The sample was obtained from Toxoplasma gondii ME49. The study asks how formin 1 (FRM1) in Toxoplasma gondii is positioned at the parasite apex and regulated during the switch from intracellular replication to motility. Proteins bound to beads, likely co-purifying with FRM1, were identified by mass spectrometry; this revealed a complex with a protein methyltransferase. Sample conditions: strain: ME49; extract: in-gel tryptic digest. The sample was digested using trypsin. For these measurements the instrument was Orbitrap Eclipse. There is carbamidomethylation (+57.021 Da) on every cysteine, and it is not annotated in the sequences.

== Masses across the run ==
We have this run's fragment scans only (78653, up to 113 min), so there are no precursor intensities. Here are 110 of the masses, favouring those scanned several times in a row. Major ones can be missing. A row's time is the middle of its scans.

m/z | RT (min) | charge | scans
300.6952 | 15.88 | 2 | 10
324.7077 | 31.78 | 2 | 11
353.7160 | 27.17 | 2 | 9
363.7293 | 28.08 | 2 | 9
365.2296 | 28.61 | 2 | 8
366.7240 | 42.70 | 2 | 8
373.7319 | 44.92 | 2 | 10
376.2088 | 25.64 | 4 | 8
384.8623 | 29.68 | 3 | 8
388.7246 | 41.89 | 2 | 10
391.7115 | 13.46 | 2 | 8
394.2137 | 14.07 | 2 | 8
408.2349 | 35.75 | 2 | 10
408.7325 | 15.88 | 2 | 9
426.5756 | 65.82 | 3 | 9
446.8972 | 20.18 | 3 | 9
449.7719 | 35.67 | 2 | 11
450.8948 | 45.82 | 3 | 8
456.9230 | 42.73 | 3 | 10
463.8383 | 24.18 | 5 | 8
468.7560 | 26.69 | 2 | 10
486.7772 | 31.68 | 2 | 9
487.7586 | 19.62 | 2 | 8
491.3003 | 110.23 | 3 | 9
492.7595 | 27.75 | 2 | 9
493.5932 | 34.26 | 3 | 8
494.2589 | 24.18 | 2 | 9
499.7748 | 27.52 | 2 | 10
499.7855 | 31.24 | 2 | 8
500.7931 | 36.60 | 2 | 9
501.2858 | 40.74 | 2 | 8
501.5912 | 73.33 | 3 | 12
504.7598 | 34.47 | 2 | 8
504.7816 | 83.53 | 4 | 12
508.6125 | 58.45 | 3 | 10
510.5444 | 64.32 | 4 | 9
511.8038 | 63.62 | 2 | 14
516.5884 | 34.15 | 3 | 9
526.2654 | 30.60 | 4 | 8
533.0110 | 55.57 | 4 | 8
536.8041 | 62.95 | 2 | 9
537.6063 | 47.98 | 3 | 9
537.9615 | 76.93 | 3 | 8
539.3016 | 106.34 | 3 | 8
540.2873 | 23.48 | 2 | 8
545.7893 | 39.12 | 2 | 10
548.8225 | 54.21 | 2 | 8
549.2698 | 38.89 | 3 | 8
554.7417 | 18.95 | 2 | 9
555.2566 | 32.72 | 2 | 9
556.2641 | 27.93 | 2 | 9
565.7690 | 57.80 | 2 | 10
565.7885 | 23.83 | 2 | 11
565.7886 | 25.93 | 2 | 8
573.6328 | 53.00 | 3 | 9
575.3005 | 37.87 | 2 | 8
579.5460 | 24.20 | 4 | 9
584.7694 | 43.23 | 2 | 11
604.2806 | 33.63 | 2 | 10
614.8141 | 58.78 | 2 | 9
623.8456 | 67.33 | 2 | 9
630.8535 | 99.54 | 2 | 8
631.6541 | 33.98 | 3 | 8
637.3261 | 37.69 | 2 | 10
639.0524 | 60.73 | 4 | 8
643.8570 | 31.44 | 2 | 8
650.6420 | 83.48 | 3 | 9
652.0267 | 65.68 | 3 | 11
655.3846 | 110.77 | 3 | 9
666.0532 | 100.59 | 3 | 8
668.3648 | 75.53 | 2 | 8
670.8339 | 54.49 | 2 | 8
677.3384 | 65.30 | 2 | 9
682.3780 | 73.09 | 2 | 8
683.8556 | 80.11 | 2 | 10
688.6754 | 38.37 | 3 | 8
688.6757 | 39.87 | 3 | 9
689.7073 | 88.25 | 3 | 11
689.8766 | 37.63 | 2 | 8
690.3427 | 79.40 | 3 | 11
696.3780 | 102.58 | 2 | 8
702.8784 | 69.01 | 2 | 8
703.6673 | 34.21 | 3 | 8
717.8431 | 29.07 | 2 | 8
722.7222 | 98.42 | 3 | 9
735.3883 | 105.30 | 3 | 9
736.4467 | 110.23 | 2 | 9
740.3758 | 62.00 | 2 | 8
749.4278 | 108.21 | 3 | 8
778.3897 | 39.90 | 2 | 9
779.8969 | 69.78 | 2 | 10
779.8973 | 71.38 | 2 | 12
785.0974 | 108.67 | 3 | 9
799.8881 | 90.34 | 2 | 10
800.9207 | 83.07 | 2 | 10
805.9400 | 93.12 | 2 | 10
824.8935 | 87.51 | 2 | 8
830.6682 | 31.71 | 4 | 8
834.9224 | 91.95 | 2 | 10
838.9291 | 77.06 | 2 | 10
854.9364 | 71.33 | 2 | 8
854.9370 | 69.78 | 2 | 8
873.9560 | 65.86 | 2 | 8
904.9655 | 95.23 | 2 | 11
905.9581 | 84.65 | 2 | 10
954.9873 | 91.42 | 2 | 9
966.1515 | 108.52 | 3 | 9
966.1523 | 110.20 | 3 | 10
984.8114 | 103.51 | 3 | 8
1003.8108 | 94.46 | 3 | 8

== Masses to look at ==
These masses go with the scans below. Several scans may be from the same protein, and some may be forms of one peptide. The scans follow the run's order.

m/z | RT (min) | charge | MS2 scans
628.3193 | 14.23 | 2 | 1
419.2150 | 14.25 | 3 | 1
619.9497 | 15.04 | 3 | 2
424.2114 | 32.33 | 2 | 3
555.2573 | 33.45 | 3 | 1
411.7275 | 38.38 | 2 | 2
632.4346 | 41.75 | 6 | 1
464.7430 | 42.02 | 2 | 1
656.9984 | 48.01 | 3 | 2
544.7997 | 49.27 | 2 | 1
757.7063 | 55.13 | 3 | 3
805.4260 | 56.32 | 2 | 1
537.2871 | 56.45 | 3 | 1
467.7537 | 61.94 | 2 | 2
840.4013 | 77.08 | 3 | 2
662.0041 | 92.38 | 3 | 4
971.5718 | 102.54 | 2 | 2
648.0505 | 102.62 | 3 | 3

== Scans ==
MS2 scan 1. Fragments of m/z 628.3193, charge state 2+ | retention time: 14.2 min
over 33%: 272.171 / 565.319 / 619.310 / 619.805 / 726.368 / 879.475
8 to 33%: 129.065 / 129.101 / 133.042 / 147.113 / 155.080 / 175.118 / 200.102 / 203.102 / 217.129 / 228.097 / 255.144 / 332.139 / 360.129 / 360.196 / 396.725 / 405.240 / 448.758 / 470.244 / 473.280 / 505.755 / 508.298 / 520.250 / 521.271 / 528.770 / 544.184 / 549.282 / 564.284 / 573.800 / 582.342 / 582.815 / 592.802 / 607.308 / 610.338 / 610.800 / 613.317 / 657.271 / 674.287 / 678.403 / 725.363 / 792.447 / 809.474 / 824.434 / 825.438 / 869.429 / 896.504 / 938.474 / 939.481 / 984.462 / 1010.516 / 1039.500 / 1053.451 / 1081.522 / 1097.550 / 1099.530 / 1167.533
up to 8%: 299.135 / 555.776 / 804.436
Peak labels: {"b2": 129.065, "immonium C(cam)": 133.042, "internal-GP": 155.080, "y1": 175.118, "b3": 200.102, "y2-NH3": 255.144, "y2": 272.171, "a4": 332.139, "b4": 360.129, "y7-NH3 2+": 396.725, "y7 2+": 405.240, "y8 2+": 448.758, "y4-NH3": 508.298, "y9-NH3 2+": 520.250, "y9 2+": 528.770, "b6-NH3": 544.184, "y10-NH3 2+": 555.776, "y10 2+": 564.284, "y5-NH3": 565.319, "y5": 582.342, "y11 2+": 592.802, "parent-H2O 2+": 619.310, "parent-NH3 2+": 619.805, "b7-NH3": 657.271, "b7": 674.287, "y6-NH3": 678.403, "y7-NH3": 792.447, "y7": 809.474, "y8-NH3": 879.475, "y8": 896.504, "b10": 984.462, "y9-NH3": 1039.500, "b11": 1081.522}
Peptide: AGACSNLGPRPR - almost certain
Protein: C3H1-type domain-containing protein (TGME49_247450, A0A125YQ84)

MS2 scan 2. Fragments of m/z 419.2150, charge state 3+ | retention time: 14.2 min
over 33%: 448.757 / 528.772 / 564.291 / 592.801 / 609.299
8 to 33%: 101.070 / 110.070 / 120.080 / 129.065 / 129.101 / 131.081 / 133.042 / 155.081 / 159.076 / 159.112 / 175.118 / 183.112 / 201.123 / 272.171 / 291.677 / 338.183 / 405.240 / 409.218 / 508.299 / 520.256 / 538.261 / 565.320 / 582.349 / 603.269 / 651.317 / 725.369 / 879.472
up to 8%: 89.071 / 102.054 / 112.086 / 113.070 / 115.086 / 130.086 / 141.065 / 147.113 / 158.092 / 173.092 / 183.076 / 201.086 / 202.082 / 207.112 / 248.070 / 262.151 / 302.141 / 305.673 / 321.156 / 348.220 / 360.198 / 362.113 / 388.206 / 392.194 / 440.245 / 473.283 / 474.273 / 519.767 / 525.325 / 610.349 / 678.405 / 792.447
Same neutral mass as scan 1, in a different charge state and at about the same time. Recurring here: scan 1's y1, y2, y5, y7 2+, y8 2+, y9 2+, y10 2+ and y11 2+.
Peak labels: {"a2": 101.070, "immonium R-NH3": 112.086, "b2": 129.065, "immonium C(cam)": 133.042, "internal-GP": 155.081, "y1-NH3": 158.092, "y1": 175.118, "internal-SN": 202.082, "internal-CS": 248.070, "y2": 272.171, "y5 2+": 291.677, "y6 2+": 348.220, "internal-CSN": 362.113, "y7 2+": 405.240, "y8-NH3 2+": 440.245, "y8 2+": 448.757, "y4-NH3": 508.299, "y9-H2O 2+": 519.767, "y9-NH3 2+": 520.256, "y4": 525.325, "y9 2+": 528.772, "y10 2+": 564.291, "y5-NH3": 565.320, "y5": 582.349, "y11 2+": 592.801, "y6-NH3": 678.405, "y7-NH3": 792.447, "y8-NH3": 879.472}
Peptide: AGACSNLGPRPR - almost certain
Protein: C3H1-type domain-containing protein (TGME49_247450, A0A125YQ84)

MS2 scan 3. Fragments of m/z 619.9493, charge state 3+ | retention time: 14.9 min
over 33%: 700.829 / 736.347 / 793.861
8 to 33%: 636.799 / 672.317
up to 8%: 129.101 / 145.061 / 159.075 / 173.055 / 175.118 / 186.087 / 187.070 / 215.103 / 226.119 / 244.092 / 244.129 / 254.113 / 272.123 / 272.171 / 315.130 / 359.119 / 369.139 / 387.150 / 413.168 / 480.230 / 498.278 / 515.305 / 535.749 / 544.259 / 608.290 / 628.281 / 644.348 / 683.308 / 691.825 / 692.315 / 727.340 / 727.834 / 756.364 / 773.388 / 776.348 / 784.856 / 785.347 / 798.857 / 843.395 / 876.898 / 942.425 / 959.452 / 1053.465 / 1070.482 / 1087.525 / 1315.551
Peak labels: {"a2": 145.061, "internal-DA-CO": 159.075, "b2": 173.055, "y1": 175.118, "internal-GQ": 186.087, "internal-DA": 187.070, "internal-VD": 215.103, "internal-DAG": 244.092, "a3": 244.129, "b3-H2O": 254.113, "b3": 272.123, "y2": 272.171, "internal-QGE": 315.130, "b4-H2O": 369.139, "b4": 387.150, "y8 2+": 480.230, "y4-NH3": 498.278, "y4": 515.305, "y9-NH3 2+": 535.749, "y9 2+": 544.259, "y10 2+": 608.290, "y11-NH3 2+": 628.281, "y11 2+": 636.799, "y5": 644.348, "y12 2+": 672.317, "y13-H2O 2+": 691.825, "y13-NH3 2+": 692.315, "y13 2+": 700.829, "y14-H2O 2+": 727.340, "y14-NH3 2+": 727.834, "y14 2+": 736.347, "y6-NH3": 756.364, "y6": 773.388, "y15-H2O 2+": 784.856, "y15-NH3 2+": 785.347, "y15 2+": 793.861, "y16 2+": 843.395, "y8-NH3": 942.425, "y8": 959.452, "y9-NH3": 1070.482}
Peptide: DGVDAGAGQQGEEESRPR - almost certain
Protein: C3H1-type domain-containing protein (TGME49_247450, A0A125YQ84)

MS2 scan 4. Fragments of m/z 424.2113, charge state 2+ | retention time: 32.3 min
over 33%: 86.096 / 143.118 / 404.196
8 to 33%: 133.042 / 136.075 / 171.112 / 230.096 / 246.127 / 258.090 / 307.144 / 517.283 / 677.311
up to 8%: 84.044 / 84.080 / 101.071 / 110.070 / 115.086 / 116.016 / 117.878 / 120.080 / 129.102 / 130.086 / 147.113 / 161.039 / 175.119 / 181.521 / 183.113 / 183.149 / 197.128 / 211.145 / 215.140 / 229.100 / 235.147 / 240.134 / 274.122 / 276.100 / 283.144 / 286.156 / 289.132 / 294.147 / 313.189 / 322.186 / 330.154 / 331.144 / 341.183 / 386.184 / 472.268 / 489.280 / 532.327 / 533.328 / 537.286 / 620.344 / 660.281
Peak labels: {"immonium K-NH3": 84.080, "immonium L/I": 86.096, "y1-H2O": 129.102, "y1-NH3": 130.086, "immonium C(cam)": 133.042, "a2": 143.118, "y1": 147.113, "b2": 171.112, "internal-LP-CO": 183.149, "internal-LP": 211.145, "internal-PC-CO": 230.096, "internal-LC-CO": 246.127, "internal-PC": 258.090, "internal-LC": 274.122, "y2-H2O": 289.132, "y2": 307.144, "b3": 331.144, "y3-H2O": 386.184, "y3": 404.196, "y4": 517.283, "y5-NH3": 660.281, "y5": 677.311}
Peptide: GLCLPCK - almost certain
Protein: C3H1-type domain-containing protein (TGME49_247450, A0A125YQ84)

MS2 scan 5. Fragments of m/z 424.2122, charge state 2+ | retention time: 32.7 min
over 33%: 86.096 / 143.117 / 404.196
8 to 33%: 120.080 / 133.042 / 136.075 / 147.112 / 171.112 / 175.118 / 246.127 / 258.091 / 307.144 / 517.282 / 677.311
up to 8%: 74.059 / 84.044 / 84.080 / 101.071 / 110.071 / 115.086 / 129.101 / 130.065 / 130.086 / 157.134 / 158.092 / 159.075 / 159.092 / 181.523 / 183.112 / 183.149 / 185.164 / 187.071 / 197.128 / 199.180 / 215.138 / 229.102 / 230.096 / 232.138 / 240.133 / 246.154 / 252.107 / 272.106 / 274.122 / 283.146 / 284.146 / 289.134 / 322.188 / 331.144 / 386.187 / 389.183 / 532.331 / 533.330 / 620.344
Same precursor as scan 4 and at about the same time. The peaks in common include that scan's b2, b3, y1, y2, y3, y4 and y5.
Peak labels: {"immonium K-NH3": 84.080, "immonium L/I": 86.096, "y1-H2O": 129.101, "y1-NH3": 130.086, "immonium C(cam)": 133.042, "a2": 143.117, "y1": 147.112, "b2": 171.112, "internal-PC-CO": 230.096, "internal-LC-CO": 246.127, "internal-PC": 258.091, "internal-LC": 274.122, "y2-H2O": 289.134, "y2": 307.144, "b3": 331.144, "y3-H2O": 386.187, "y3": 404.196, "y4": 517.282, "y5": 677.311}
Peptide: GLCLPCK - highly likely
Protein: C3H1-type domain-containing protein (TGME49_247450, A0A125YQ84)

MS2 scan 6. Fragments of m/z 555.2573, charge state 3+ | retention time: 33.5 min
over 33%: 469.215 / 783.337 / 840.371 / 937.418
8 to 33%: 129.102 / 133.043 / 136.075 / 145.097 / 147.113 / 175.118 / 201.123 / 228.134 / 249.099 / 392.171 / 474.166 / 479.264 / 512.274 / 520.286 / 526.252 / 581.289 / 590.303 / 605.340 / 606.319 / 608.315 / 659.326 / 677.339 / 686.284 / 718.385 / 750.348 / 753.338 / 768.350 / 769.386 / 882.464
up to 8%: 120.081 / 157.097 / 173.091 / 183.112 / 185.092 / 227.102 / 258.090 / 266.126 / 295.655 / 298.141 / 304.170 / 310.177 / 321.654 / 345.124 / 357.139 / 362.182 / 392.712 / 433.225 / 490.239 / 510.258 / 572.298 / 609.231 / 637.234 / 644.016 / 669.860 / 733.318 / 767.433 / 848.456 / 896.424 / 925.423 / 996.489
Peak labels: {"y1-H2O": 129.102, "immonium C(cam)": 133.043, "immonium Y": 136.075, "y1": 147.113, "b2-NH3": 249.099, "b2": 266.126, "b6-H2O 2+": 295.655, "y2": 310.177, "internal-PCS": 345.124, "b3-NH3": 362.182, "y6 2+": 392.171, "b4-NH3": 433.225, "internal-PCSE": 474.166, "b5-NH3": 490.239, "y4": 526.252, "b6-H2O": 590.303, "b6": 608.315, "internal-PCSEY": 637.234, "y5": 686.284, "b7": 768.350, "y6": 783.337, "y7": 896.424}
Peptide: QHLAGTCLPCSEYK - almost certain
Protein: C3H1-type domain-containing protein (TGME49_247450, A0A125YQ84)
Probably co-isolated: TAPSGDAMFGR (2+), giving b2 173.091, y1 175.118, y5 581.289, y7 753.338, y8 840.371, y9 937.418

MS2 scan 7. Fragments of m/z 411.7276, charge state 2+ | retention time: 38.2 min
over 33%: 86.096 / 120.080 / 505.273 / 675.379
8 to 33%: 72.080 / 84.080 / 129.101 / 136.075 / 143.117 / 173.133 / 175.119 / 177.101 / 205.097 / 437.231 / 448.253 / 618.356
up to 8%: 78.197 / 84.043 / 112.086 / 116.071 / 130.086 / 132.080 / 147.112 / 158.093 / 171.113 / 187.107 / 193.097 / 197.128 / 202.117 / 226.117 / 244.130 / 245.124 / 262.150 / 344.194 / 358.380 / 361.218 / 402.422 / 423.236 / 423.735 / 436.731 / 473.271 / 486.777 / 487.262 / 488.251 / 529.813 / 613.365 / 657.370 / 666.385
Peak labels: {"immonium V": 72.080, "immonium L/I": 86.096, "immonium R-NH3": 112.086, "immonium F": 120.080, "internal-GL-CO": 143.117, "y1-NH3": 158.093, "internal-GL": 171.113, "y1": 175.119, "a2": 177.101, "internal-SV": 187.107, "b2": 205.097, "internal-GSV-H2O": 226.117, "internal-GSV": 244.130, "y2-NH3": 245.124, "y2": 262.150, "y3-NH3": 344.194, "y3": 361.218, "y4": 448.253, "y5-H2O": 487.262, "y5-NH3": 488.251, "y5": 505.273, "y6": 618.356, "y7-H2O": 657.370, "y7": 675.379}
Peptide: FGLGSVSR - almost certain
Protein: C3H1-type domain-containing protein (TGME49_247450, A0A125YQ84)

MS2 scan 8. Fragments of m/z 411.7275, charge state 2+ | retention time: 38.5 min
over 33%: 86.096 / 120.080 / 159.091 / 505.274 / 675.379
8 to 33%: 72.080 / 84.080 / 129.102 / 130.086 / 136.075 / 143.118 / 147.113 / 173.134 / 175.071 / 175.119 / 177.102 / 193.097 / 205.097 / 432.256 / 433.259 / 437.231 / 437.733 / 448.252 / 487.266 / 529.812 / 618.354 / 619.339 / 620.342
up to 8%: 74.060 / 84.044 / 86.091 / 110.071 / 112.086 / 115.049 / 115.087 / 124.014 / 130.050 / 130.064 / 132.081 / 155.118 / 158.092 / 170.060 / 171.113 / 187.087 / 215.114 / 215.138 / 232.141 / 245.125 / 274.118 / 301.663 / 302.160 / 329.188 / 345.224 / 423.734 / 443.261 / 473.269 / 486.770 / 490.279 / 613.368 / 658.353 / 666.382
Same precursor as scan 7 and at about the same time. Recurring here: that scan's b2, y1, y4, y5, y6 and y7.
Peak labels: {"immonium V": 72.080, "immonium L/I": 86.096, "immonium R-NH3": 112.086, "immonium F": 120.080, "internal-GL-CO": 143.118, "y1-NH3": 158.092, "internal-GL": 171.113, "y1": 175.119, "a2": 177.102, "b2-H2O": 187.087, "b2": 205.097, "y2-NH3": 245.125, "y7-H2O 2+": 329.188, "y4": 448.252, "y5-H2O": 487.266, "y5": 505.274, "y6": 618.354, "y7-NH3": 658.353, "y7": 675.379}
Peptide: FGLGSVSR - almost certain
Protein: C3H1-type domain-containing protein (TGME49_247450, A0A125YQ84)

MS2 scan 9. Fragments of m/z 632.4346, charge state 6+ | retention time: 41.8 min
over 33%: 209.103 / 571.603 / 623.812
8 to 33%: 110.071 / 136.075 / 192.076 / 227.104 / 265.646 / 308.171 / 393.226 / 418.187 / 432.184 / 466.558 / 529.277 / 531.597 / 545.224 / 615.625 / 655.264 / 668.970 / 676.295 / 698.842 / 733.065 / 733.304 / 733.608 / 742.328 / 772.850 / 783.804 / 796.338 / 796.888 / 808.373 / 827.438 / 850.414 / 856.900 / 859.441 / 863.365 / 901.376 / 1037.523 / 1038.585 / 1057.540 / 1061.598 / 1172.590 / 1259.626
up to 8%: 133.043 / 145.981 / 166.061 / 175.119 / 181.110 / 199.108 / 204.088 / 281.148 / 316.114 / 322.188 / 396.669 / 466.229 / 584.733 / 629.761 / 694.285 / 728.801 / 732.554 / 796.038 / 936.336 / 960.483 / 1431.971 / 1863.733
Peak labels: {"immonium H": 110.071, "immonium C(cam)": 133.043, "immonium Y": 136.075, "y1": 175.119, "a2": 181.110, "b2": 209.103, "y4 2+": 265.646, "b3": 308.171, "y5 2+": 322.188, "y3": 393.226, "b9 2+": 432.184, "y12 3+": 466.229, "y9 2+": 529.277, "y14 3+": 531.597, "b11 2+": 545.224, "y16 3+": 615.625, "y17 3+": 668.970, "b14-H2O 2+": 694.285, "y12 2+": 698.842, "y19 3+": 742.328, "y14 2+": 796.888, "y7": 859.441, "b9": 863.365, "y8": 960.483, "y9": 1057.540, "y10": 1172.590, "y11": 1259.626}
Peptide: AHVSGHGGCPESDNCGYCHDPVHSDPTSELHFAR - almost certain
Protein: C3H1-type domain-containing protein (TGME49_247450, A0A125YQ84)

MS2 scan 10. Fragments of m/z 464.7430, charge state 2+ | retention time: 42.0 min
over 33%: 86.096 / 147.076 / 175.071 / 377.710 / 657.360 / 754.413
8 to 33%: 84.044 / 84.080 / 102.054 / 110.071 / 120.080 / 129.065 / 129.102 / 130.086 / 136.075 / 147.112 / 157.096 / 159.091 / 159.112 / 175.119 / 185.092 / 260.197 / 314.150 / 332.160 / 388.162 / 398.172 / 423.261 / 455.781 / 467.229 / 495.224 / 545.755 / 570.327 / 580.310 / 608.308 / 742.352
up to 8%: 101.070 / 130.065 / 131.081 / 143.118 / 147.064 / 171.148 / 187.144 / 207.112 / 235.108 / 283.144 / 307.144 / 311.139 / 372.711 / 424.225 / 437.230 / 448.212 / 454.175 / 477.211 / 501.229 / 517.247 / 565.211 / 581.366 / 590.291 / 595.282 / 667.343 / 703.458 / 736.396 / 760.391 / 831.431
Peak labels: {"immonium K-NH3": 84.080, "immonium L/I": 86.096, "immonium F": 120.080, "y1-H2O": 129.102, "y1-NH3": 130.086, "immonium Y": 136.075, "a2": 147.076, "y1": 147.112, "internal-SP-CO": 157.096, "b2": 175.071, "internal-SP": 185.092, "internal-SF-CO": 207.112, "internal-SF": 235.108, "y2": 260.197, "internal-FY-CO": 283.144, "internal-FY": 311.139, "internal-PSF-H2O": 314.150, "internal-PSF": 332.160, "y6 2+": 377.710, "internal-SFY": 398.172, "y3": 423.261, "internal-FYL": 424.225, "internal-PSFY": 495.224, "y4": 570.327, "internal-PSFYL": 608.308, "y5": 657.360, "y6-H2O": 736.396, "y6": 754.413}
Peptide: SSPSFYLK - almost certain
Protein: C3H1-type domain-containing protein (TGME49_247450, A0A125YQ84)

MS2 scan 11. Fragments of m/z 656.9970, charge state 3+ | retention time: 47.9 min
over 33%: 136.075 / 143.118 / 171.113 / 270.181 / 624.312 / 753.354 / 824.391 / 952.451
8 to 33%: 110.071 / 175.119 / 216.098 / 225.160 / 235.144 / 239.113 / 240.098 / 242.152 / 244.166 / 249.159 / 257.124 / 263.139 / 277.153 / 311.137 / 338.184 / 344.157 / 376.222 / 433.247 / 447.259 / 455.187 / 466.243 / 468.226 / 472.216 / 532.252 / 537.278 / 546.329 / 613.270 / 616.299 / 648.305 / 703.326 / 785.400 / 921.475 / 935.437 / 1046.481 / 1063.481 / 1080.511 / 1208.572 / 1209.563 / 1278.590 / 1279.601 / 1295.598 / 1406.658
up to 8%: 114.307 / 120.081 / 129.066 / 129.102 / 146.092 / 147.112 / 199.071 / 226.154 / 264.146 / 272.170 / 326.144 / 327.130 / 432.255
Peak labels: {"immonium Y": 136.075, "a2": 143.118, "b2": 171.113, "y1": 175.119, "internal-QS": 216.098, "internal-VY-CO": 235.144, "internal-LQ": 242.152, "internal-YL-CO": 249.159, "internal-QQ": 257.124, "internal-VY": 263.139, "b3": 270.181, "internal-YL": 277.153, "internal-QSQ-H2O": 326.144, "y2": 338.184, "internal-QSQ": 344.157, "internal-VYL": 376.222, "b4": 433.247, "y3": 466.243, "internal-QSQQ": 472.216, "y9-NH3 2+": 532.252, "y4": 537.278, "b5": 546.329, "y5": 624.312, "y11 2+": 648.305, "y12-H2O 2+": 703.326, "y6": 753.354, "y7": 824.391, "y8-NH3": 935.437, "y8": 952.451, "y9-NH3": 1063.481, "y9": 1080.511, "y10": 1208.572, "y11-NH3": 1278.590, "y11-NH3 13C": 1279.601, "y11": 1295.598}
Peptide: AVVYLQSQQQAESAQYR - almost certain
Protein: C3H1-type domain-containing protein (TGME49_247450, A0A125YQ84)

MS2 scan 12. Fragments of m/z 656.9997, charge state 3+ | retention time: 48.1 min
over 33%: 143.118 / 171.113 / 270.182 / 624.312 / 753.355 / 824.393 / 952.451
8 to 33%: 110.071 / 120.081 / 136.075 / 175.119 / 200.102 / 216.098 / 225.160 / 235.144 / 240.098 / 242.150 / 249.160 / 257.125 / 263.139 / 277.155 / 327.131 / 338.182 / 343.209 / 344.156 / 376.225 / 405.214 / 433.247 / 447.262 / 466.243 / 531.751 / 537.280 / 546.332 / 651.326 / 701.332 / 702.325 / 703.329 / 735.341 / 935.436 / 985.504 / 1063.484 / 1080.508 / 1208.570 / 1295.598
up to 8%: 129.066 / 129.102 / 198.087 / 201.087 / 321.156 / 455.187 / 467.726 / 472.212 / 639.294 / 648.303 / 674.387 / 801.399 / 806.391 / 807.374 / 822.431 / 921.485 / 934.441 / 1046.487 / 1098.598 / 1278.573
The same precursor as scan 11 and at about the same time. Shared peaks include scan 11's y5, y6, y7, y8, y9, y10, y11 and y11 2+.
Peak labels: {"immonium Y": 136.075, "a2": 143.118, "b2": 171.113, "y1": 175.119, "internal-QS-H2O": 198.087, "internal-QA": 200.102, "internal-AE": 201.087, "internal-QS": 216.098, "internal-VY-CO": 235.144, "internal-LQ": 242.150, "internal-YL-CO": 249.160, "internal-QQ": 257.125, "internal-VY": 263.139, "b3": 270.182, "internal-YL": 277.155, "y2-NH3": 321.156, "y2": 338.182, "internal-QSQ": 344.156, "internal-VYL": 376.225, "internal-YLQ": 405.214, "b4": 433.247, "y3": 466.243, "y8-H2O 2+": 467.726, "y9-H2O 2+": 531.751, "y4": 537.280, "b5": 546.332, "y5": 624.312, "y11-H2O 2+": 639.294, "y11 2+": 648.303, "parent-NH3 3+": 651.326, "b6": 674.387, "y12-H2O 2+": 703.329, "y6-H2O": 735.341, "y6": 753.355, "y7-NH3": 807.374, "y7": 824.393, "y8-H2O": 934.441, "y8": 952.451, "y9-NH3": 1063.484, "y9": 1080.508, "y10": 1208.570, "y11-NH3": 1278.573, "y11": 1295.598}
Peptide: AVVYLQSQQQAESAQYR - almost certain
Protein: C3H1-type domain-containing protein (TGME49_247450, A0A125YQ84)

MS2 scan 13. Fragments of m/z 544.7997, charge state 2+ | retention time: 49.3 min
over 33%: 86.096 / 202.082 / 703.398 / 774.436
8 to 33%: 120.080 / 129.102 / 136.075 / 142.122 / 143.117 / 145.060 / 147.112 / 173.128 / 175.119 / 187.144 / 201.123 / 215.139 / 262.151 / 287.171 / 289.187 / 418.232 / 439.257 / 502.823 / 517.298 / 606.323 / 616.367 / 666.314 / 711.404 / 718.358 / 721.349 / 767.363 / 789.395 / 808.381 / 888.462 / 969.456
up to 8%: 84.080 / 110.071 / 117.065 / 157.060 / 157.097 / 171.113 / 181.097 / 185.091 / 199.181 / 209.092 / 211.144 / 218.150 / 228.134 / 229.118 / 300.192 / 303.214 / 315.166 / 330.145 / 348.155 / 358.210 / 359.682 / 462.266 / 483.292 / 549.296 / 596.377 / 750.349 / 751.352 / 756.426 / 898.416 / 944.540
Peak labels: {"immonium K-NH3": 84.080, "immonium L/I": 86.096, "a2": 117.065, "y1-H2O": 129.102, "internal-GL-CO": 143.117, "b2": 145.060, "y1": 147.112, "internal-GL": 171.113, "y2-NH3": 201.123, "b3": 202.082, "y2": 218.150, "internal-GGL": 228.134, "internal-VE": 229.118, "a4": 287.171, "y3": 289.187, "b4": 315.166, "y4": 418.232, "y5": 517.298, "y6": 616.367, "y7": 703.398, "y8-H2O": 756.426, "y8": 774.436, "y10": 944.540}
Peptide: SGGLASVVEAAK - almost certain
Protein: C3H1-type domain-containing protein (TGME49_247450, A0A125YQ84)

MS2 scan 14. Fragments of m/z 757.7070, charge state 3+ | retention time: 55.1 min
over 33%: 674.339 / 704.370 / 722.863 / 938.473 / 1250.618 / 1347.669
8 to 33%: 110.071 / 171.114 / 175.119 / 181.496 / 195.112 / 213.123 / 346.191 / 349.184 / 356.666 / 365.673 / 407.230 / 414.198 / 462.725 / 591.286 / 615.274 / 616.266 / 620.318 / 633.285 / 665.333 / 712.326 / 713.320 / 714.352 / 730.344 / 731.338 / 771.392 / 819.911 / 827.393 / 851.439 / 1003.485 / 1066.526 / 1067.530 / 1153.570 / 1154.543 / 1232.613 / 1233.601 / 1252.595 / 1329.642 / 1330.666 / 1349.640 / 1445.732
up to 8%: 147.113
Peak labels: {"b2": 171.114, "y1": 175.119, "internal-PP": 195.112, "y3": 349.184, "y5": 591.286, "b7-H2O": 615.274, "b7-NH3": 616.266, "b7": 633.285, "y12-H2O 2+": 665.333, "y12 2+": 674.339, "y6": 704.370, "b8-H2O": 712.326, "b8-NH3": 713.320, "y13-NH3 2+": 714.352, "y13 2+": 722.863, "b8": 730.344, "y14 2+": 771.392, "y15 2+": 819.911, "b9": 827.393, "y7": 851.439, "y8": 938.473, "b11-H2O": 1003.485, "y9": 1066.526, "y9 13C": 1067.530, "y10": 1153.570, "y11-H2O": 1232.613, "y11-NH3": 1233.601, "y11": 1250.618, "y12": 1347.669}
Peptide: IGSSNSSPPPPPSQSFLNQSSR - almost certain
Protein: C3H1-type domain-containing protein (TGME49_247450, A0A125YQ84)

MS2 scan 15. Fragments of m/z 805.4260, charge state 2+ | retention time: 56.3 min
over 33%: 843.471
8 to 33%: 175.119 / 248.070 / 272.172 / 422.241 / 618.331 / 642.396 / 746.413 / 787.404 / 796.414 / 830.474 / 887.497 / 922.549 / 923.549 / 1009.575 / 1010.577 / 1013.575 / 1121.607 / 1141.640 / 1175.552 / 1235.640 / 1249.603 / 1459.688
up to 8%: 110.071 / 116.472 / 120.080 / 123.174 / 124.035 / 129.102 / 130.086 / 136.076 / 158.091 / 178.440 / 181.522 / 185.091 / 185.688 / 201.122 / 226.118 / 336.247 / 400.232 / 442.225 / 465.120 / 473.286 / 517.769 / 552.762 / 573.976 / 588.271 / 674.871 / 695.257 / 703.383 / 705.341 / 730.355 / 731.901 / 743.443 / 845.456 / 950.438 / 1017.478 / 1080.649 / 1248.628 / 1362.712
Peak labels: {"immonium H": 110.071, "immonium F": 120.080, "y1-NH3": 158.091, "y1": 175.119, "b13-H2O 2+": 552.762, "y13 2+": 618.331, "y6": 642.396, "y14 2+": 674.871, "y15 2+": 703.383, "y16 2+": 731.901, "y7": 743.443, "parent-H2O 2+": 796.414, "y8": 830.474, "y9": 887.497, "y11": 1121.607}
Peptide: FGGLGGPHGSTPGISIR - almost certain
Protein: C3H1-type domain-containing protein (TGME49_247450, A0A125YQ84)

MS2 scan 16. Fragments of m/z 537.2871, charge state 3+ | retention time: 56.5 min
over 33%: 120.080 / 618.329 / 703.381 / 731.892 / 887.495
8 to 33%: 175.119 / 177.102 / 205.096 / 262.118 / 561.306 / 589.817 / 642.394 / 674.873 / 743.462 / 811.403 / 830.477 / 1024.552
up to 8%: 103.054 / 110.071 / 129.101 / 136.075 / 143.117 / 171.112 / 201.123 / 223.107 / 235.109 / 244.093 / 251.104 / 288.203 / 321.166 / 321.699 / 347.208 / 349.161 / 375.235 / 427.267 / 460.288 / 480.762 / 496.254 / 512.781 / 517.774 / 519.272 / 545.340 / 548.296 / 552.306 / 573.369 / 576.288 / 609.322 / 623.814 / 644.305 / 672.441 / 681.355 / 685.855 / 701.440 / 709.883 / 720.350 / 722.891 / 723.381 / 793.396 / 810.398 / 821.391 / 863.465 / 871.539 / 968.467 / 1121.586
The same neutral mass as scan 15, in a different charge state and at about the same time. Shared peaks include scan 15's y1, y6, y8, y9, y13 2+, y14 2+, y15 2+ and y16 2+.
Peak labels: {"immonium H": 110.071, "immonium F": 120.080, "internal-GL-CO": 143.117, "internal-GL": 171.112, "y1": 175.119, "a2": 177.102, "internal-IS": 201.123, "b2": 205.096, "b3": 262.118, "y2": 288.203, "y6 2+": 321.699, "internal-GGPH": 349.161, "y3": 375.235, "y10 2+": 512.781, "y5": 545.340, "y11-H2O 2+": 552.306, "y11 2+": 561.306, "y12 2+": 589.817, "y13-H2O 2+": 609.322, "y13 2+": 618.329, "y6": 642.394, "y14 2+": 674.873, "y15 2+": 703.381, "y16-H2O 2+": 722.891, "y16-NH3 2+": 723.381, "y16 2+": 731.892, "y8": 830.477, "y9": 887.495, "b11": 968.467, "y10": 1024.552}
Peptide: FGGLGGPHGSTPGISIR - almost certain
Protein: C3H1-type domain-containing protein (TGME49_247450, A0A125YQ84)
Probably co-isolated: MAQAVLATLR (2+), giving y4 460.288, y5 573.369, y6 672.441, y8 871.539

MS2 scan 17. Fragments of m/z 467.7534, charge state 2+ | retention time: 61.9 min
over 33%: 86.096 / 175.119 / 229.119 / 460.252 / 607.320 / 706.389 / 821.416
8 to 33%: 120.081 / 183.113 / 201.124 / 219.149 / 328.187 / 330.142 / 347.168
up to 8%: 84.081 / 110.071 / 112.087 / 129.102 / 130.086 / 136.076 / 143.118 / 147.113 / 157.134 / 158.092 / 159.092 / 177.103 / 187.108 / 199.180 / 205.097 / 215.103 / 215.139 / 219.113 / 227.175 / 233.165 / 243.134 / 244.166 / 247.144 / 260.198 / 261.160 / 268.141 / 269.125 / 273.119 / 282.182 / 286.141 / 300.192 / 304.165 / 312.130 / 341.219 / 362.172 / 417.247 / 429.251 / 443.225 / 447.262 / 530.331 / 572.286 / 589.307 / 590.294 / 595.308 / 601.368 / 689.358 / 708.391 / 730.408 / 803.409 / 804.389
Peak labels: {"immonium L/I": 86.096, "immonium R-NH3": 112.087, "immonium F": 120.081, "y1-NH3": 158.092, "y1": 175.119, "internal-DV-CO": 187.108, "a2": 201.124, "internal-DV": 215.103, "internal-VF-CO": 219.149, "b2": 229.119, "internal-FL-CO": 233.165, "internal-VF": 247.144, "internal-FL": 261.160, "y2-NH3": 273.119, "internal-LGD": 286.141, "a3": 300.192, "y5 2+": 304.165, "b3": 328.187, "y3-NH3": 330.142, "y3": 347.168, "internal-DVF": 362.172, "y4-NH3": 443.225, "y4": 460.252, "y5-H2O": 589.307, "y5-NH3": 590.294, "y5": 607.320, "y6-NH3": 689.358, "y6": 706.389, "y7-H2O": 803.409, "y7-NH3": 804.389, "y7": 821.416}
Peptide: LDVFLGDR - almost certain
Protein: C3H1-type domain-containing protein (TGME49_247450, A0A125YQ84)

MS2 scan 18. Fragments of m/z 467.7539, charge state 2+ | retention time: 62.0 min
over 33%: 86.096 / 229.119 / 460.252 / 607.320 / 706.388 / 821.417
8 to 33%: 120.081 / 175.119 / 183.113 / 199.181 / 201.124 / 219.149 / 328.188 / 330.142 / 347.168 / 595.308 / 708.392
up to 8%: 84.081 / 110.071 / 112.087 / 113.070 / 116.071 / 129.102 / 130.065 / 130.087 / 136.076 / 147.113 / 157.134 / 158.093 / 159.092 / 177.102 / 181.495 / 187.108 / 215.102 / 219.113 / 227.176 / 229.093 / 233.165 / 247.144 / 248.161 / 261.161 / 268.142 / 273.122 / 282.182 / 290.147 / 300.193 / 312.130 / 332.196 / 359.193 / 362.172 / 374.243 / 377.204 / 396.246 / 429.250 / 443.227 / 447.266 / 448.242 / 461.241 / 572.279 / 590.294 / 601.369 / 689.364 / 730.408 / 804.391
The same precursor as scan 17 and at about the same time. Recurring here: that scan's b2, b3, y1, y3, y4, y5, y6 and y7.
Peak labels: {"immonium L/I": 86.096, "immonium R-NH3": 112.087, "immonium F": 120.081, "y1-NH3": 158.093, "y1": 175.119, "internal-DV-CO": 187.108, "a2": 201.124, "internal-DV": 215.102, "internal-VF-CO": 219.149, "b2": 229.119, "internal-FL-CO": 233.165, "internal-VF": 247.144, "internal-FL": 261.161, "y2-NH3": 273.122, "y2": 290.147, "a3": 300.193, "b3": 328.188, "y3-NH3": 330.142, "y3": 347.168, "internal-DVF": 362.172, "y4-NH3": 443.227, "y4": 460.252, "y5-NH3": 590.294, "y5": 607.320, "y6-NH3": 689.364, "y6": 706.388, "y7-NH3": 804.391, "y7": 821.417}
Peptide: LDVFLGDR - almost certain
Protein: C3H1-type domain-containing protein (TGME49_247450, A0A125YQ84)
Probably co-isolated: ILIFAETK (2+), giving y1 147.113, b2 227.176, y2 248.161, y3 377.204, y4 448.242, y5 595.308, y6 708.392

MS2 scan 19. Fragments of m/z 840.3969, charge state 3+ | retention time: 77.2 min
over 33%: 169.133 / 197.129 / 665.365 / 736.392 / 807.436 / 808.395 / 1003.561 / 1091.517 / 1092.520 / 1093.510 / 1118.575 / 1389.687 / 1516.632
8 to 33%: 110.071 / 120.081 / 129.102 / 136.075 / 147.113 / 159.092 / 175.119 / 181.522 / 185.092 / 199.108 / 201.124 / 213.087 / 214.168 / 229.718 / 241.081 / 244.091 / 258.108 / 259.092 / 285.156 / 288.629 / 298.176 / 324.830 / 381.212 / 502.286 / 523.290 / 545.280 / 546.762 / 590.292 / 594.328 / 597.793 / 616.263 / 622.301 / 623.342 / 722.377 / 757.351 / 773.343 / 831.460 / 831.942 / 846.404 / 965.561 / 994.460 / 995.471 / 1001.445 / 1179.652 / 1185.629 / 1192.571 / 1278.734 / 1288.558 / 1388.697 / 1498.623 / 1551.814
Peak labels: {"y1-H2O": 129.102, "immonium Y": 136.075, "y1": 147.113, "y2-NH3": 201.124, "b2-H2O": 241.081, "b2": 259.092, "internal-AAAA": 285.156, "y3": 381.212, "y11 2+": 502.286, "y5": 523.290, "y6": 594.328, "y7": 665.365, "y8": 736.392, "y9": 807.436, "y11": 1003.561, "y12": 1118.575, "b13-H2O": 1498.623, "b13": 1516.632}
Peptide: EEEQGAKEEEELDPVAAAAAAYAK - highly likely
Protein: C3H1-type domain-containing protein (TGME49_247450, A0A125YQ84)

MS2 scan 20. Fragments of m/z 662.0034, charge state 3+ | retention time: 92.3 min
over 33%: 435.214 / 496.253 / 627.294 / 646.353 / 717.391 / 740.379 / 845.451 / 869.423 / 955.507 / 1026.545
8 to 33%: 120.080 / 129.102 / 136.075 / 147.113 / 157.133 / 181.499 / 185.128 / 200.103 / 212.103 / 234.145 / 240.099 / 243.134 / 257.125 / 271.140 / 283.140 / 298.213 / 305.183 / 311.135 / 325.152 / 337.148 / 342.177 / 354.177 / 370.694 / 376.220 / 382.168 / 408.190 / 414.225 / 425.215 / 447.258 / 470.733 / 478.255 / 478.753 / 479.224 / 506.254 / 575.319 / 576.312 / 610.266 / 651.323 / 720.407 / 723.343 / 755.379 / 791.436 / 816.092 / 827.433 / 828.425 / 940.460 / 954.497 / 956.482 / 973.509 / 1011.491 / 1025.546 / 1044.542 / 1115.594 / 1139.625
Peak labels: {"y1-H2O": 129.102, "y1": 147.113, "internal-AQ": 200.103, "b2": 212.103, "y2": 234.145, "internal-LE": 243.134, "internal-QQ": 257.125, "internal-AAQ": 271.140, "b3": 283.140, "y3": 305.183, "b4-NH3": 337.148, "internal-AAQA": 342.177, "b4": 354.177, "y4": 376.220, "b5-NH3": 408.190, "y9-H2O 2+": 414.225, "b5": 425.215, "y5": 447.258, "y10-H2O 2+": 478.255, "b6-NH3": 479.224, "b6": 496.253, "y6": 575.319, "b7-NH3": 610.266, "b7": 627.294, "y7": 646.353, "y8": 717.391, "b8": 740.379, "y9-H2O": 827.433, "y9-NH3": 828.425, "y9": 845.451, "b9": 869.423, "b10": 940.460, "y10-H2O": 955.507, "y10-NH3": 956.482, "y10": 973.509, "b11": 1011.491, "y11-H2O": 1026.545, "y11": 1044.542, "y12": 1115.594}
Peptide: NPAAAAMLEAAQQAAQAAASK - almost certain
Protein: C3H1-type domain-containing protein (TGME49_247450, A0A125YQ84)

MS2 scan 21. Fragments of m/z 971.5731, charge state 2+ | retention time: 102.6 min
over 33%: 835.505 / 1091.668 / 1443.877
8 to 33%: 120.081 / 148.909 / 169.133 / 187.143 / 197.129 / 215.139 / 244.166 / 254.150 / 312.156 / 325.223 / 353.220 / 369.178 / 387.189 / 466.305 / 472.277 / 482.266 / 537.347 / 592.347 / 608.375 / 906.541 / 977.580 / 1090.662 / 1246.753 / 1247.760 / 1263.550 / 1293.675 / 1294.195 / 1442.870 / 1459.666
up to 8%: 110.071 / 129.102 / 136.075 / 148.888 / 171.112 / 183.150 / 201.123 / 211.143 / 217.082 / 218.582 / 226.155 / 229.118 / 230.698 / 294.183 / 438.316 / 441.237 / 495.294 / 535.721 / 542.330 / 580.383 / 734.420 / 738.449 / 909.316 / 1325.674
Peak labels: {"y1-H2O": 129.102, "b2": 217.082, "y2-H2O": 226.155, "y2": 244.166, "internal-PVG": 254.150, "internal-PPV": 294.183, "b3-H2O": 312.156, "internal-PVGV": 353.220, "b4-H2O": 369.178, "b4": 387.189, "internal-PVGVI": 466.305, "b5-H2O": 482.266, "internal-PVLGGA": 495.294, "y6": 542.330, "y8": 738.449, "y9": 835.505, "y10": 906.541, "y11": 977.580, "y12": 1090.662, "y14": 1246.753, "y14 13C": 1247.760, "y16": 1442.870}
Peptide: ESLGLPVGVIAAPPVLGGAPK - almost certain
Protein: C3H1-type domain-containing protein (TGME49_247450, A0A125YQ84)

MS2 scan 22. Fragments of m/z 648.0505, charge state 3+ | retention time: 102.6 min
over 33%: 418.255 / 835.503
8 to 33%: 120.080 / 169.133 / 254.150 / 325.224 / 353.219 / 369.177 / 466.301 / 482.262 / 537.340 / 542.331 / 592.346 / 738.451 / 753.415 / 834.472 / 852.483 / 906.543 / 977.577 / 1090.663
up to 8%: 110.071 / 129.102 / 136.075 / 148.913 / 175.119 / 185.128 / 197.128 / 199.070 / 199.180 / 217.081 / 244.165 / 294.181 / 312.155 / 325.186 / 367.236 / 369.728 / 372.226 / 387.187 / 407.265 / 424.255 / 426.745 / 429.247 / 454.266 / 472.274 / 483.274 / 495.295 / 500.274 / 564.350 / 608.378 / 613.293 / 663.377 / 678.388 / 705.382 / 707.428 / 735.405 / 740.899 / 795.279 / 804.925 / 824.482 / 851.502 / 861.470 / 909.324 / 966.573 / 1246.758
The same neutral mass as scan 21, at another charge and at about the same time. Shared peaks include that scan's y2, y6, y8, y9, y10, y11, y12 and y14.
Peak labels: {"y1-H2O": 129.102, "internal-PV-CO": 169.133, "internal-IA": 185.128, "internal-PV": 197.128, "b2-H2O": 199.070, "b2": 217.081, "y2": 244.165, "internal-PVG": 254.150, "internal-PPV": 294.181, "b3-H2O": 312.155, "internal-PVGV": 353.219, "internal-GLPV": 367.236, "b4-H2O": 369.177, "y8 2+": 369.728, "y4": 372.226, "b4": 387.187, "internal-PPVL": 407.265, "y9 2+": 418.255, "internal-PVLGG": 424.255, "y5": 429.247, "internal-PVGVI": 466.301, "a5": 472.274, "b5-H2O": 482.262, "internal-PVLGGA": 495.295, "b5": 500.274, "internal-PVGVIA": 537.340, "y6": 542.331, "b7-H2O": 678.388, "b8-H2O": 735.405, "y8": 738.451, "b8": 753.415, "a9": 824.482, "b9-H2O": 834.472, "y9": 835.503, "b9": 852.483, "y10": 906.543, "y11": 977.577, "y12": 1090.663, "y14": 1246.758}
Peptide: ESLGLPVGVIAAPPVLGGAPK - almost certain
Protein: C3H1-type domain-containing protein (TGME49_247450, A0A125YQ84)

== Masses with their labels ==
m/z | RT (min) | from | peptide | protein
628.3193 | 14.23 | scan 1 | AGACSNLGPRPR | C3H1-type domain-containing protein (A0A125YQ84)
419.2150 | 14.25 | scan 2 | AGACSNLGPRPR | C3H1-type domain-containing protein (A0A125YQ84)
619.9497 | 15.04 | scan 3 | DGVDAGAGQQGEEESRPR | C3H1-type domain-containing protein (A0A125YQ84)
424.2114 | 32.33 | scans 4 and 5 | GLCLPCK | C3H1-type domain-containing protein (A0A125YQ84)
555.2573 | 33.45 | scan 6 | QHLAGTCLPCSEYK | C3H1-type domain-containing protein (A0A125YQ84)
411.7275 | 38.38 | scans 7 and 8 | FGLGSVSR | C3H1-type domain-containing protein (A0A125YQ84)
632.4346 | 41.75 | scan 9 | AHVSGHGGCPESDNCGYCHDPVHSDPTSELHFAR | C3H1-type domain-containing protein (A0A125YQ84)
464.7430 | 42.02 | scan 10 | SSPSFYLK | C3H1-type domain-containing protein (A0A125YQ84)
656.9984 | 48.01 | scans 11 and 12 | AVVYLQSQQQAESAQYR | C3H1-type domain-containing protein (A0A125YQ84)
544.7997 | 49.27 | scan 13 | SGGLASVVEAAK | C3H1-type domain-containing protein (A0A125YQ84)
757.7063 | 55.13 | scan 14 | IGSSNSSPPPPPSQSFLNQSSR | C3H1-type domain-containing protein (A0A125YQ84)
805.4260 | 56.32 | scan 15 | FGGLGGPHGSTPGISIR | C3H1-type domain-containing protein (A0A125YQ84)
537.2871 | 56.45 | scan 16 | FGGLGGPHGSTPGISIR | C3H1-type domain-containing protein (A0A125YQ84)
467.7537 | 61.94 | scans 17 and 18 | LDVFLGDR | C3H1-type domain-containing protein (A0A125YQ84)
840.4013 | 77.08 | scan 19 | EEEQGAKEEEELDPVAAAAAAYAK | C3H1-type domain-containing protein (A0A125YQ84)
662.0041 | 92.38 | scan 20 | NPAAAAMLEAAQQAAQAAASK | C3H1-type domain-containing protein (A0A125YQ84)
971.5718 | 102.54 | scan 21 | ESLGLPVGVIAAPPVLGGAPK | C3H1-type domain-containing protein (A0A125YQ84)
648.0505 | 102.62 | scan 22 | ESLGLPVGVIAAPPVLGGAPK | C3H1-type domain-containing protein (A0A125YQ84)

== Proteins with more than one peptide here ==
- Scans 1, 2, 3, 4, 5, 6, 7, 8, 9, 10, 11, 12, 13, 14, 15, 16, 17, 18, 19, 20, 21 and 22: 15 peptides of C3H1-type domain-containing protein (TGME49_247450, A0A125YQ84). These scans cover residues 597-613, 624-631, 889-900, 912-928, 976-983, 1162-1179, 1209-1222, 1407-1413, 1499-1506, 1520-1553, 1758-1802, 2116-2158 and 2234-2245 of its 2303 residues.